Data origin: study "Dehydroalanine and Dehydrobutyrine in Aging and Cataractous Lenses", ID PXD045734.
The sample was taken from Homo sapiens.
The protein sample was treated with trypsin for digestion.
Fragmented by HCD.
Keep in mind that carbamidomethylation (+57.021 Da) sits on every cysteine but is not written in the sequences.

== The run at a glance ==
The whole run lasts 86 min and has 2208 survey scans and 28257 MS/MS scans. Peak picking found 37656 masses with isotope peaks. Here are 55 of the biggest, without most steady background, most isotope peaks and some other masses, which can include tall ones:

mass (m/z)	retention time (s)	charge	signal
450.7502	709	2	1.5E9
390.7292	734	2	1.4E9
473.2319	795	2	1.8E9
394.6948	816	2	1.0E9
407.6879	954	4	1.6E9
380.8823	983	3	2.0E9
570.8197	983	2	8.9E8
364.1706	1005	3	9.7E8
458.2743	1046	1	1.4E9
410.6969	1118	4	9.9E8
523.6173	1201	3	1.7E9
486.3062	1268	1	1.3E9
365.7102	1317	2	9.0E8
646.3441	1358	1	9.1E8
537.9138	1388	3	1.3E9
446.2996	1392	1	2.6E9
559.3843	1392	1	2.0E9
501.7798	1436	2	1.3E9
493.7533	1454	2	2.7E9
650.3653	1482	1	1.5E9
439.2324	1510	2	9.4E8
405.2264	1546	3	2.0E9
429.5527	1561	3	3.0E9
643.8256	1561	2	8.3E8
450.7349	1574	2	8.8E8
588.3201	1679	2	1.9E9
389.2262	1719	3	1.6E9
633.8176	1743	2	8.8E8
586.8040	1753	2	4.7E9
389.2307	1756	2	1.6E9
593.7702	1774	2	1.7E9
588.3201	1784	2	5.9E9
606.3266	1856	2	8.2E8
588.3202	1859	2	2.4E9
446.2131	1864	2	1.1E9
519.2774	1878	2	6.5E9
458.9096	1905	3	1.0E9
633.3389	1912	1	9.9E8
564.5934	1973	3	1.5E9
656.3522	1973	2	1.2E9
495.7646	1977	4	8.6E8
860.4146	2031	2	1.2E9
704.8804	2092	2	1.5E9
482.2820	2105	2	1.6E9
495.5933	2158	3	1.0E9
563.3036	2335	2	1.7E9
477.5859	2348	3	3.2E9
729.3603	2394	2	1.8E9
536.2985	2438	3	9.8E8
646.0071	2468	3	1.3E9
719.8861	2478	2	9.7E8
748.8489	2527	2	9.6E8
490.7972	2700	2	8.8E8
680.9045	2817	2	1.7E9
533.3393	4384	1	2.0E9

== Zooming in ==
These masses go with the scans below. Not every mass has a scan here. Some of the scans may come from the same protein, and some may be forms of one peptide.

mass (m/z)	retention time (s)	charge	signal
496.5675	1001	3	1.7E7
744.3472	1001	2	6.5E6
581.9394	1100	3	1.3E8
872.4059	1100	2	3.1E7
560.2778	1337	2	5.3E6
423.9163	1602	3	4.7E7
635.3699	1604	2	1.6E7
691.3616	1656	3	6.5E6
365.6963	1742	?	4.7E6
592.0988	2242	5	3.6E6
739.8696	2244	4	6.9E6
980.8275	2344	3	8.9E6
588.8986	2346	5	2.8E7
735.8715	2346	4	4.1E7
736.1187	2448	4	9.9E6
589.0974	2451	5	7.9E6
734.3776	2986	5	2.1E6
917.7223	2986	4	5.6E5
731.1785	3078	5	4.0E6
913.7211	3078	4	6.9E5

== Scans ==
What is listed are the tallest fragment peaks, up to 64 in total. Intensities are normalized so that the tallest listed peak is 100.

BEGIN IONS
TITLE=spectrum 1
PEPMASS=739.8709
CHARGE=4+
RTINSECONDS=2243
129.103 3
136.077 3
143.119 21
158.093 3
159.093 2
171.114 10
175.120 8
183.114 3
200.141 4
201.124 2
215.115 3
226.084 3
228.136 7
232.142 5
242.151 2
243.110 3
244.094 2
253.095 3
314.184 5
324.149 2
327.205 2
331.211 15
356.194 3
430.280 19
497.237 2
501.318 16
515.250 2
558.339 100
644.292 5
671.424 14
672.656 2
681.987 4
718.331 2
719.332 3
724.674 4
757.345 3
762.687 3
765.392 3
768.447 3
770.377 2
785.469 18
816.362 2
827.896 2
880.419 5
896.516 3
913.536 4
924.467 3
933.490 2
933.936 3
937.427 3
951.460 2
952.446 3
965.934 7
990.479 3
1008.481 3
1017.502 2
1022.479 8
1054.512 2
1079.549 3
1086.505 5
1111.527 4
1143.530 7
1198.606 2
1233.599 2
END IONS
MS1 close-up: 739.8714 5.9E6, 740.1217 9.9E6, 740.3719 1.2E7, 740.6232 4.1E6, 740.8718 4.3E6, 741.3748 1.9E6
Assigned peaks:
175.120	y1 +R
232.142	y2 +G
331.211	y3 +V
430.280	y4 +V
501.318	y5 +A
558.339	y6 +G
671.424	y7 +L
785.469	y8 +N
171.114	b2 +GL
515.250	b5 +ENT
765.392	b7 +LH
880.419	b8 +D
951.460	b9 +A
1079.549	b10 +K
770.377	b13^2 +HWH
827.896	b14^2 +D
965.934	b16^2 +M(ox)E
644.292	b16^3
1022.479	b17^2 +L
681.987	b17^3
1086.505	b18^2 +Q
724.674	b18^3
1143.530	b19^2 +N
762.687	b19^3
158.093	y1-NH3
215.115	y2-NH3
314.184	y3-NH3
768.447	y8-NH3
497.237	b5-H2O
1198.606	b11-H2O
143.119	a2
200.141	int AK
226.084	int EN-H2O
228.136	int NL
242.151	int LQ
243.110	int QN
244.094	int EN
253.095	int HD
324.149	int HW
327.205	int GAVV
356.194	int LQN
159.093	immonium W
Likeliest peptide: GLENTLHDAKHWHDM(ox)ELQNLGAVVGR
Estimated confidence: secure
Source protein: Phakinin (BFSP2, Q13515)

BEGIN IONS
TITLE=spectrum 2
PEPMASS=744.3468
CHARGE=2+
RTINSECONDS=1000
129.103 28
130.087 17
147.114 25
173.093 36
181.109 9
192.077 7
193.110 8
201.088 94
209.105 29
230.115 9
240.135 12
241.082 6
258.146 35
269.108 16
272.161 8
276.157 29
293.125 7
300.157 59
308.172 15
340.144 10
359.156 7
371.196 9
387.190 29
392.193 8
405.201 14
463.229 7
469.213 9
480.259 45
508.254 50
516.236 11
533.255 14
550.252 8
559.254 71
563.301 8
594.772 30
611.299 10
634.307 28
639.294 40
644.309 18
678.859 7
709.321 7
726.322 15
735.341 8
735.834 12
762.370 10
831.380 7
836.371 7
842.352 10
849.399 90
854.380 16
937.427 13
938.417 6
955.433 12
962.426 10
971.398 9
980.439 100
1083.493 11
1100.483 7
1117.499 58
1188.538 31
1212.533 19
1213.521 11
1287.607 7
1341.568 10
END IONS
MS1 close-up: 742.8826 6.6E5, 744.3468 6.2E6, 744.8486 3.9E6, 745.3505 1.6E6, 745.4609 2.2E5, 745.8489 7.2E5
Assigned peaks:
147.114	y1 +K
276.157	y2 +E
405.201	y3 +E
533.255	y4 +Q
634.307	y5 +T
762.370	y6 +Q
849.399	y7 +S
980.439	y8 +M
1117.499	y9 +H
559.254	y9^2
1188.538	y10 +A
594.772	y10^2
1287.607	y11 +V
644.309	y11^2
201.088	b2 +AE
300.157	b3 +V
371.196	b4 +A
508.254	b5 +H
639.294	b6 +M
726.322	b7 +S
854.380	b8 +Q
955.433	b9 +T
1083.493	b10 +Q
1212.533	b11 +E
129.103	y1-H2O
130.087	y1-NH3
258.146	y2-H2O
387.190	y3-H2O
516.236	y4-NH3
962.426	y8-H2O
1100.483	y9-NH3
550.252	y9-H2O^2
836.371	b8-H2O
937.427	b9-H2O
469.213	b9-H2O^2
173.093	a2
272.161	a3
480.259	a5
611.299	a6
735.341	precursor-H2O^2
735.834	precursor-NH3^2
181.109	int AH-CO
209.105	int AH
230.115	int QT
269.108	int HM
308.172	int VAH
340.144	int AHM
359.156	int TQE
Likeliest peptide: AEVAHMSQTQEEK
Estimated confidence: secure
Source protein: Phakinin (BFSP2, Q13515)

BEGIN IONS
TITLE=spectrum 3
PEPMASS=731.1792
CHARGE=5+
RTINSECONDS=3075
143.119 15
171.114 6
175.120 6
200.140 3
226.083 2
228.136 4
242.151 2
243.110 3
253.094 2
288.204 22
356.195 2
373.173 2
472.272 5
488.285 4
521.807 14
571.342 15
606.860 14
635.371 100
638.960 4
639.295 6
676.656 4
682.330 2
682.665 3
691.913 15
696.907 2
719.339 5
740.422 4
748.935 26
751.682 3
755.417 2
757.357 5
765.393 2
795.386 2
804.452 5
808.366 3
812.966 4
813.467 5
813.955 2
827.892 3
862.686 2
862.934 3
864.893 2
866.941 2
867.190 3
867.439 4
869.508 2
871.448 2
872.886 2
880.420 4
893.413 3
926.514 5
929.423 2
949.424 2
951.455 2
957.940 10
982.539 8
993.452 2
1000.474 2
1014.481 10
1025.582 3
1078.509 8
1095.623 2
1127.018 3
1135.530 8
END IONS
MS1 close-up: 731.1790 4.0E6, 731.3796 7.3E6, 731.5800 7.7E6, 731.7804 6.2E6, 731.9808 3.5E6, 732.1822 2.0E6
Against scan 1, the neutral mass is about 695.41 Da heavier. Shared peaks include scan 1's b2, b7, b8, b9, b14^2 and y1.
Assigned peaks:
175.120	y1 +R
288.204	y2 +L
488.285	y4 +AE
472.272	y8^2
521.807	y9^2 +V
571.342	y10^2 +V
606.860	y11^2 +A
635.371	y12^2 +G
691.913	y13^2 +L
748.935	y14^2 +N
812.966	y15^2 +Q
869.508	y16^2 +L
171.114	b2 +GL
765.393	b7
880.420	b8 +D
951.455	b9 +A
827.892	b14^2
893.413	b15^2 +M
957.940	b16^2 +E
638.960	b16^3
1014.481	b17^2 +L
676.656	b17^3
1078.509	b18^2 +Q
719.339	b18^3
1135.530	b19^2 +N
757.357	b19^3
926.514	y8-NH3
1025.582	y9-NH3
740.422	y14-NH3^2
804.452	y15-NH3^2
949.424	b16-NH3^2
1127.018	b19-NH3^2
143.119	a2
200.140	int AK
228.136	int NL
242.151	int LQ
243.110	int QN
253.094	int HD
356.195	int LQN
639.295	b16^3 13C
813.467	y15^2 13C
Likeliest peptide: GLENTLHDAKHWHDMELQNLGAVVGRLEAELR
Estimated confidence: secure
Source protein: Phakinin (BFSP2, Q13515)

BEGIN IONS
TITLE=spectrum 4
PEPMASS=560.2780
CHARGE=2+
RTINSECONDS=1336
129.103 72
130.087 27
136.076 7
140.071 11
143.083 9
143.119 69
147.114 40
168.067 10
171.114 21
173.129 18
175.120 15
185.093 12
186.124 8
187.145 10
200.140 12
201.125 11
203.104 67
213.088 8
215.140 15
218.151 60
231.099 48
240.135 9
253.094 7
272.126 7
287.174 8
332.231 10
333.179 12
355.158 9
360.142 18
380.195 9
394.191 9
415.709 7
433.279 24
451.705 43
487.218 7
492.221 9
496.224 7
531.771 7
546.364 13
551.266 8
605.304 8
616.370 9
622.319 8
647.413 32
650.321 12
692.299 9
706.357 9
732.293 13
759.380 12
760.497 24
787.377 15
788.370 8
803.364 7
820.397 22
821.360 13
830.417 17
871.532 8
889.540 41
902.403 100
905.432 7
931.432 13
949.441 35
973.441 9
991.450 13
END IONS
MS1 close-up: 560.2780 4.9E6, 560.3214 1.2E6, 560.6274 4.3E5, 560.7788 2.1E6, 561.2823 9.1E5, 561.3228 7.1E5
Assigned peaks: none
Likeliest peptide: none found

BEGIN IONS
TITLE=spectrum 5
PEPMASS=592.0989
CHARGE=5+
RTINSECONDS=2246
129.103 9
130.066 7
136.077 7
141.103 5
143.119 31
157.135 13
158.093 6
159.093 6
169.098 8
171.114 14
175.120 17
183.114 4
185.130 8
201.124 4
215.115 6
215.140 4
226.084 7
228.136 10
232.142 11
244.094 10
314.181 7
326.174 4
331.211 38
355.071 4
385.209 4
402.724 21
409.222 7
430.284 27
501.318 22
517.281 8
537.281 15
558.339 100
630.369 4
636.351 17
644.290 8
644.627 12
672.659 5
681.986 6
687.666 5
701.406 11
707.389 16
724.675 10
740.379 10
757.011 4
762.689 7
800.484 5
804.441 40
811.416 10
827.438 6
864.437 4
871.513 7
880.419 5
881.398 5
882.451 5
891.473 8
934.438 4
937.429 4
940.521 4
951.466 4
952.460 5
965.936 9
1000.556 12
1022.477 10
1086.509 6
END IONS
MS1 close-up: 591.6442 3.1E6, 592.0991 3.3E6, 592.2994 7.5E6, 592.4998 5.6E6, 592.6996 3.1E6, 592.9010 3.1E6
Same neutral mass as scan 1, at another charge and at about the same time. Shared peaks include scan 1's b18^3, b19^3, y1, y2, y3, y4, y5 and y6.
Assigned peaks:
175.120	y1 +R
232.142	y2 +G
331.211	y3 +V
430.284	y4 +V
501.318	y5 +A
558.339	y6 +G
171.114	b2 +GL
880.419	b8
951.466	b9 +A
965.936	b16^2
644.290	b16^3
1022.477	b17^2 +L
681.986	b17^3
1086.509	b18^2 +Q
724.675	b18^3
762.689	b19^3 +N
158.093	y1-NH3
215.115	y2-NH3
314.181	y3-NH3
934.438	b9-NH3
143.119	a2
215.140	int TL
226.084	int EN-H2O
228.136	int NL
244.094	int EN
159.093	immonium W
644.627	b16^3 13C
Likeliest peptide: GLENTLHDAKHWHDM(ox)ELQNLGAVVGR
Estimated confidence: secure
Source protein: Phakinin (BFSP2, Q13515)

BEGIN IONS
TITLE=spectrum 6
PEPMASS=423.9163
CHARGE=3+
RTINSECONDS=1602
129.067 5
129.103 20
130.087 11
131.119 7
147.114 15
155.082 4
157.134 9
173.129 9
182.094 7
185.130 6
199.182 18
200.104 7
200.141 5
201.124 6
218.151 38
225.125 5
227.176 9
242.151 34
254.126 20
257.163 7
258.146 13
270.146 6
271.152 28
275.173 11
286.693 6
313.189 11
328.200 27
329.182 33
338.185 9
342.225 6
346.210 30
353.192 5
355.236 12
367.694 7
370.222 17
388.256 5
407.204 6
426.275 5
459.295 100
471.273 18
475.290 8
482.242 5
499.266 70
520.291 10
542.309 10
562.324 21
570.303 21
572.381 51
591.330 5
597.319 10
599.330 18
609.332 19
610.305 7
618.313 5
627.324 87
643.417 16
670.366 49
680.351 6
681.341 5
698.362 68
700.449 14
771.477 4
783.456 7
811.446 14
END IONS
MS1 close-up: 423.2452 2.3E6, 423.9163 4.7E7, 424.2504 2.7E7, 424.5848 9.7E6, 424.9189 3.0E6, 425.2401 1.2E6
Assigned peaks:
147.114	y1 +K
218.151	y2 +A
346.210	y3 +Q
459.295	y4 +L
572.381	y5 +L
286.693	y5^2
643.417	y6 +A
771.477	y8 +AG
271.152	b2 +NR
370.222	b3 +V
499.266	b4 +E
570.303	b5 +A
627.324	b6 +G
698.362	b7 +A
811.446	b8 +L
562.324	b11^2 +LQA
129.103	y1-H2O
130.087	y1-NH3
200.141	y2-H2O
201.124	y2-NH3
328.200	y3-H2O
329.182	y3-NH3
254.126	b2-NH3
353.192	b3-NH3
482.242	b4-NH3
680.351	b7-H2O
681.341	b7-NH3
342.225	a3
471.273	a4
542.309	a5
599.330	a6
670.366	a7
783.456	a8
129.067	int AG
157.134	int AL-CO
185.130	int AL
199.182	int LL-CO
200.104	int QA
227.176	int LL
242.151	int LQ
313.189	int LQA
355.236	int LLQ
426.275	int ALLQ
Likeliest peptide: NRVEAGALLQAK
Estimated confidence: secure
Source protein: Phakinin (BFSP2, Q13515)

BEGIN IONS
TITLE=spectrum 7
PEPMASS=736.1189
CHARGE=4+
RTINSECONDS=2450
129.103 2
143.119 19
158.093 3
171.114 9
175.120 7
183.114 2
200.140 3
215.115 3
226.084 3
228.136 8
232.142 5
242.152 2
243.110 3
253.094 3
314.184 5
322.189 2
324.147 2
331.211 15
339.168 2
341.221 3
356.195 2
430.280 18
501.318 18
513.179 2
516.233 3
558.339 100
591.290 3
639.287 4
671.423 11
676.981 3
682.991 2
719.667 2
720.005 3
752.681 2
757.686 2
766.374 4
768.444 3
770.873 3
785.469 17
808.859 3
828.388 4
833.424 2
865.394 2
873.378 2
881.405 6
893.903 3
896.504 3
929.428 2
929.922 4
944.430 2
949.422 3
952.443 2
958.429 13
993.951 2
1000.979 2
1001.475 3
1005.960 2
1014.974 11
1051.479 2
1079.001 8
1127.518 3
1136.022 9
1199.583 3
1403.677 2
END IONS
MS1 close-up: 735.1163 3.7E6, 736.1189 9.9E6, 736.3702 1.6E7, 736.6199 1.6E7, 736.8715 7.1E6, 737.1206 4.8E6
Compared with scan 1, this peptide measures about 15.01 Da lighter. The peaks in common include that scan's y1, y2, y3, y4, y5, y6, y7 and y8. Moved by the same mass, divided by the ion's charge: that scan's b16^2 to 958.429, b16^3 to 639.287, b17^2 to 1014.974, b17^3 to 676.981, b18^2 to 1079.001.
Assigned peaks:
175.120	y1 +R
232.142	y2 +G
331.211	y3 +V
430.280	y4 +V
501.318	y5 +A
558.339	y6 +G
671.423	y7 +L
785.469	y8 +N
171.114	b2 +GL
516.233	b5 +EN(deam)T
766.374	b7 +LH
881.405	b8 +D
952.443	b9 +A
1403.677	b12 +KHW
770.873	b13^2 +H
828.388	b14^2 +D
893.903	b15^2 +M
958.429	b16^2 +E
639.287	b16^3
1014.974	b17^2 +L
676.981	b17^3
1079.001	b18^2 +Q
719.667	b18^3
1136.022	b19^2 +N
757.686	b19^3
158.093	y1-NH3
215.115	y2-NH3
314.184	y3-NH3
768.444	y8-NH3
896.504	y9-NH3
1199.583	b11-H2O
949.422	b16-H2O^2
1005.960	b17-H2O^2
1127.518	b19-NH3^2
143.119	a2
200.140	int AK
228.136	int NL
242.152	int LQ
243.110	int QN
253.094	int HD
324.147	int HW
341.221	int LGAV
356.195	int LQN
513.179	int HDME
720.005	b18^3 13C
Likeliest peptide: GLEN(deam)TLHDAKHWHDMELQNLGAVVGR
Estimated confidence: probable
Source protein: Phakinin (BFSP2, Q13515)

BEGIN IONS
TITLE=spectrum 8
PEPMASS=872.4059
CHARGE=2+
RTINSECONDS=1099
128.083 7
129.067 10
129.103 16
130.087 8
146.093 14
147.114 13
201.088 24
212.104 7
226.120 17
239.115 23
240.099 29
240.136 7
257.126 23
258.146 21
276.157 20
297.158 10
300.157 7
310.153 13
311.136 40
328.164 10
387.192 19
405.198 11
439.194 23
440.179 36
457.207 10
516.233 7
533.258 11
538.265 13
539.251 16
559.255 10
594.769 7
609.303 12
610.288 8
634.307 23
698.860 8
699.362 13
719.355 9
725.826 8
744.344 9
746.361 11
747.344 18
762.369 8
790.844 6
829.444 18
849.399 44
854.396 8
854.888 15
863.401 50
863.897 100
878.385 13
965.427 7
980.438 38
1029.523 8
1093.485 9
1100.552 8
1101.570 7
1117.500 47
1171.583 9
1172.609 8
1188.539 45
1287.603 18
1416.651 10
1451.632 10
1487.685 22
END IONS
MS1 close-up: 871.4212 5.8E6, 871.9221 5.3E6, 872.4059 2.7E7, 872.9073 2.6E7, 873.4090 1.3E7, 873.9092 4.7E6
Against scan 2, this peptide measures about 256.12 Da heavier. The peaks in common include scan 2's y6, y7, y8, y9, y9^2, y10, y10^2 and y11. Moved by the same mass: that scan's b2 to 457.207 (b4 here).
Assigned peaks:
147.114	y1 +K
276.157	y2 +E
405.198	y3 +E
533.258	y4 +Q
634.307	y5 +T
762.369	y6 +Q
849.399	y7 +S
980.438	y8 +M
1117.500	y9 +H
559.255	y9^2
1188.539	y10 +A
594.769	y10^2
1287.603	y11 +V
1416.651	y12 +E
1487.685	y13 +A
744.344	y13^2
257.126	b2 +QQ
328.164	b3 +A
457.207	b4 +E
129.103	y1-H2O
130.087	y1-NH3
258.146	y2-H2O
387.192	y3-H2O
516.233	y4-NH3
239.115	b2-H2O
240.099	b2-NH3
310.153	b3-H2O
311.136	b3-NH3
439.194	b4-H2O
440.179	b4-NH3
538.265	b5-H2O
539.251	b5-NH3
609.303	b6-H2O
610.288	b6-NH3
746.361	b7-H2O
747.344	b7-NH3
878.385	b8-NH3
965.427	b9-NH3
1093.485	b10-NH3
1451.632	b13-NH3
725.826	b13-H2O^2
790.844	b14-NH3^2
863.401	precursor-H2O^2
863.897	precursor-NH3^2
201.088	int AE
300.157	int AEV
Likeliest peptide: QQAEVAHMSQTQEEK
Estimated confidence: secure
Source protein: Phakinin (BFSP2, Q13515)

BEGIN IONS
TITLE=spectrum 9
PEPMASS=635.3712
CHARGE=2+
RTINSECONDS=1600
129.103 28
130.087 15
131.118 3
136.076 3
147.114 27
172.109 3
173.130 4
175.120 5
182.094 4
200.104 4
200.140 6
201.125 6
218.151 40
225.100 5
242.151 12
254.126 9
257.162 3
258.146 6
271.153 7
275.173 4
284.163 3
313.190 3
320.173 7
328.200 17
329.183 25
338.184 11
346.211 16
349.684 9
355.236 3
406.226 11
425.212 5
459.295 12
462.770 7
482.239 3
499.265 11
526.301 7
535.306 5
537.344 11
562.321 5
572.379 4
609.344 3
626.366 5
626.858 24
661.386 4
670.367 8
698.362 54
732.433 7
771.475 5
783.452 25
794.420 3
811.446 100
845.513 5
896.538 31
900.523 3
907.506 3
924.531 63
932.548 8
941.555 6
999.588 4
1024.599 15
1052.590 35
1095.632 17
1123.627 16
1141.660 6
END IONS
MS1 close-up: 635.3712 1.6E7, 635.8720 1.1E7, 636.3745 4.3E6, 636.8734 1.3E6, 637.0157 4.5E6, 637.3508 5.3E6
The same neutral mass as scan 6, at another charge and at about the same time. The peaks in common include scan 6's b8, b11^2, y1, y2, y3, y4, y5 and y8.
Assigned peaks:
147.114	y1 +K
218.151	y2 +A
346.211	y3 +Q
459.295	y4 +L
572.379	y5 +L
771.475	y8 +AGA
900.523	y9 +E
999.588	y10 +V
271.153	b2 +NR
499.265	b4 +VE
698.362	b7 +AGA
349.684	b7^2
811.446	b8 +L
406.226	b8^2
924.531	b9 +L
462.770	b9^2
1052.590	b10 +Q
1123.627	b11 +A
562.321	b11^2
129.103	y1-H2O
130.087	y1-NH3
200.140	y2-H2O
201.125	y2-NH3
328.200	y3-H2O
329.183	y3-NH3
254.126	b2-NH3
482.239	b4-NH3
794.420	b8-NH3
907.506	b9-NH3
670.367	a7
783.452	a8
896.538	a9
1024.599	a10
1095.632	a11
626.366	precursor-H2O^2
626.858	precursor-NH3^2
172.109	int QA-CO
200.104	int QA
242.151	int LQ
313.190	int LQA
355.236	int LLQ
Likeliest peptide: NRVEAGALLQAK
Estimated confidence: secure
Source protein: Phakinin (BFSP2, Q13515)
Apparently also in the isolation window: SLHSIAVSSIQK, charge 2, m/z 635.36; its peaks: y2 275.173, b3 338.184, y7 732.433, y8 845.513, y9 932.548

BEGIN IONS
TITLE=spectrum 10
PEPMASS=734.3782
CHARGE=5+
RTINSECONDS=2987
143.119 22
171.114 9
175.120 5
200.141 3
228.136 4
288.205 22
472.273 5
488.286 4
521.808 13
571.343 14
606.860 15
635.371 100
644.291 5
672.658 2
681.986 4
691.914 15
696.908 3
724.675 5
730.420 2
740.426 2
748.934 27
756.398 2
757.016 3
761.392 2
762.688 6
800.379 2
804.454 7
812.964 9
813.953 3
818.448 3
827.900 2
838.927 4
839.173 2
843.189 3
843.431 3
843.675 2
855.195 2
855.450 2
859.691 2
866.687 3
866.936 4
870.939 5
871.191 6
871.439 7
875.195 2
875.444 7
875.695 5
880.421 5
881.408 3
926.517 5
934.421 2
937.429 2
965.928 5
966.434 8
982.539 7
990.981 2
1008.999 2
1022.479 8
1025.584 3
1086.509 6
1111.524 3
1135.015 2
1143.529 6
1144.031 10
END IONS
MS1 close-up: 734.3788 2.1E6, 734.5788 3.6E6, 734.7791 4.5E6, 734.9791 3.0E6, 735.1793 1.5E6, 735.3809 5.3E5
Compared with scan 3, the neutral mass is about 15.99 Da heavier. Shared peaks include scan 3's y8^2, y9^2, y10^2, y11^2, y12^2, y13^2, y14^2 and y15^2. Moved by the same mass, divided by the ion's charge: scan 3's b16^2 to 965.928, b16^3 to 644.291, b17^2 to 1022.479, b17^3 to 681.986, b18^2 to 1086.509.
Assigned peaks:
175.120	y1 +R
288.205	y2 +L
488.286	y4 +AE
730.420	y6 +LE
472.273	y8^2 +GR
521.808	y9^2 +V
571.343	y10^2 +V
606.860	y11^2 +A
635.371	y12^2 +G
691.914	y13^2 +L
748.934	y14^2 +N
812.964	y15^2 +Q
171.114	b2 +GL
880.421	b8
827.900	b14^2
965.928	b16^2 +M(ox)E
644.291	b16^3
1022.479	b17^2 +L
681.986	b17^3
1086.509	b18^2 +Q
724.675	b18^3
1143.529	b19^2 +N
762.688	b19^3
800.379	b20^3 +L
926.517	y8-NH3
1025.584	y9-NH3
740.426	y14-NH3^2
804.454	y15-NH3^2
1135.015	b19-NH3^2
143.119	a2
200.141	int AK
228.136	int NL
966.434	b16^2 13C
1144.031	b19^2 13C
Likeliest peptide: GLENTLHDAKHWHDM(ox)ELQNLGAVVGRLEAELR
Estimated confidence: secure
Source protein: Phakinin (BFSP2, Q13515)

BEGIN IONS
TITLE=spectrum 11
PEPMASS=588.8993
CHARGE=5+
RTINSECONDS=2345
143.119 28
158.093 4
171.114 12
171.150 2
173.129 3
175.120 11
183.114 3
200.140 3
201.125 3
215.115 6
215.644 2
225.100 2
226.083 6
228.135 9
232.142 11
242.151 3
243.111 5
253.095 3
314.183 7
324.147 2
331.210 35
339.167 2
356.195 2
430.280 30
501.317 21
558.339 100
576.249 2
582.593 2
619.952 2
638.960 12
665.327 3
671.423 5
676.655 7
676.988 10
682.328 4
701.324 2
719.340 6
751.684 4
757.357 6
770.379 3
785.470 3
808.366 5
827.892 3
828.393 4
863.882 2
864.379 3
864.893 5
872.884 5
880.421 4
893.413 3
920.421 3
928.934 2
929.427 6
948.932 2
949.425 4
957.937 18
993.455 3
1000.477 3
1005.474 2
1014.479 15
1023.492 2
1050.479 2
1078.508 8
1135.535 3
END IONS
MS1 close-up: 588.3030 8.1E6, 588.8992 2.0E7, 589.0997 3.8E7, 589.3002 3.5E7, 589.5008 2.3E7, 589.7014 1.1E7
Relative to scan 7, this peptide measures about 0.99 Da lighter. Recurring here: scan 7's y1, y2, y3, y4, y5, y6, y7 and y8. Moved by the same mass, divided by the ion's charge: that scan's b8 to 880.421, b13^2 to 770.379, b14^2 to 827.892, b15^2 to 893.413, b16^2 to 957.937.
Assigned peaks:
175.120	y1 +R
232.142	y2 +G
331.210	y3 +V
430.280	y4 +V
215.644	y4^2
501.317	y5 +A
558.339	y6 +G
671.423	y7 +L
785.470	y8 +N
171.114	b2 +GL
880.421	b8
770.379	b13^2
827.892	b14^2 +D
893.413	b15^2 +M
957.937	b16^2 +E
638.960	b16^3
1014.479	b17^2 +L
676.655	b17^3
1078.508	b18^2 +Q
719.340	b18^3
1135.535	b19^2 +N
757.357	b19^3
158.093	y1-NH3
215.115	y2-NH3
314.183	y3-NH3
948.932	b16-H2O^2
949.425	b16-NH3^2
1005.474	b17-H2O^2
143.119	a2
200.140	int AK
225.100	int HD-CO
228.135	int NL
242.151	int LQ
243.111	int QN
253.095	int HD
324.147	int HW
356.195	int LQN
676.988	b17^3 13C
828.393	b14^2 13C
Likeliest peptide: GLENTLHDAKHWHDMELQNLGAVVGR
Estimated confidence: secure
Source protein: Phakinin (BFSP2, Q13515)

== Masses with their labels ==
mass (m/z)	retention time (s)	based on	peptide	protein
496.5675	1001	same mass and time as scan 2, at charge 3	AEVAHMSQTQEEK	BFSP2
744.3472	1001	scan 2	AEVAHMSQTQEEK	BFSP2
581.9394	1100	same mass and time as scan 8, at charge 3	QQAEVAHMSQTQEEK	BFSP2
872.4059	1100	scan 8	QQAEVAHMSQTQEEK	BFSP2
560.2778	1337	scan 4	unknown	-
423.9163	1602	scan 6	NRVEAGALLQAK	BFSP2
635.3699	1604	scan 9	NRVEAGALLQAK	BFSP2
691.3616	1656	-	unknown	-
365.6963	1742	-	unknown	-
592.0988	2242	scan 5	GLENTLHDAKHWHDM(ox)ELQNLGAVVGR	BFSP2
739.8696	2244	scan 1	GLENTLHDAKHWHDM(ox)ELQNLGAVVGR	BFSP2
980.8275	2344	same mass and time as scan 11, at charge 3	GLENTLHDAKHWHDMELQNLGAVVGR	BFSP2
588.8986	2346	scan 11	GLENTLHDAKHWHDMELQNLGAVVGR	BFSP2
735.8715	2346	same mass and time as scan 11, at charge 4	GLENTLHDAKHWHDMELQNLGAVVGR	BFSP2
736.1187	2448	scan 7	GLEN(deam)TLHDAKHWHDMELQNLGAVVGR	BFSP2
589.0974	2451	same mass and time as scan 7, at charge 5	GLEN(deam)TLHDAKHWHDMELQNLGAVVGR	BFSP2
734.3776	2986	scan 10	GLENTLHDAKHWHDM(ox)ELQNLGAVVGRLEAELR	BFSP2
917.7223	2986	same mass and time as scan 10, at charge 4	GLENTLHDAKHWHDM(ox)ELQNLGAVVGRLEAELR	BFSP2
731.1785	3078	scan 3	GLENTLHDAKHWHDMELQNLGAVVGRLEAELR	BFSP2
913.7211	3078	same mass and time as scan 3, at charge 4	GLENTLHDAKHWHDMELQNLGAVVGRLEAELR	BFSP2

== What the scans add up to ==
- Scans 1, 2, 3, 5, 6, 7, 8, 9, 10 and 11: 5 peptides of Phakinin (BFSP2, Q13515). These scans cover residues 286-312 and 344-375 of its 415 residues.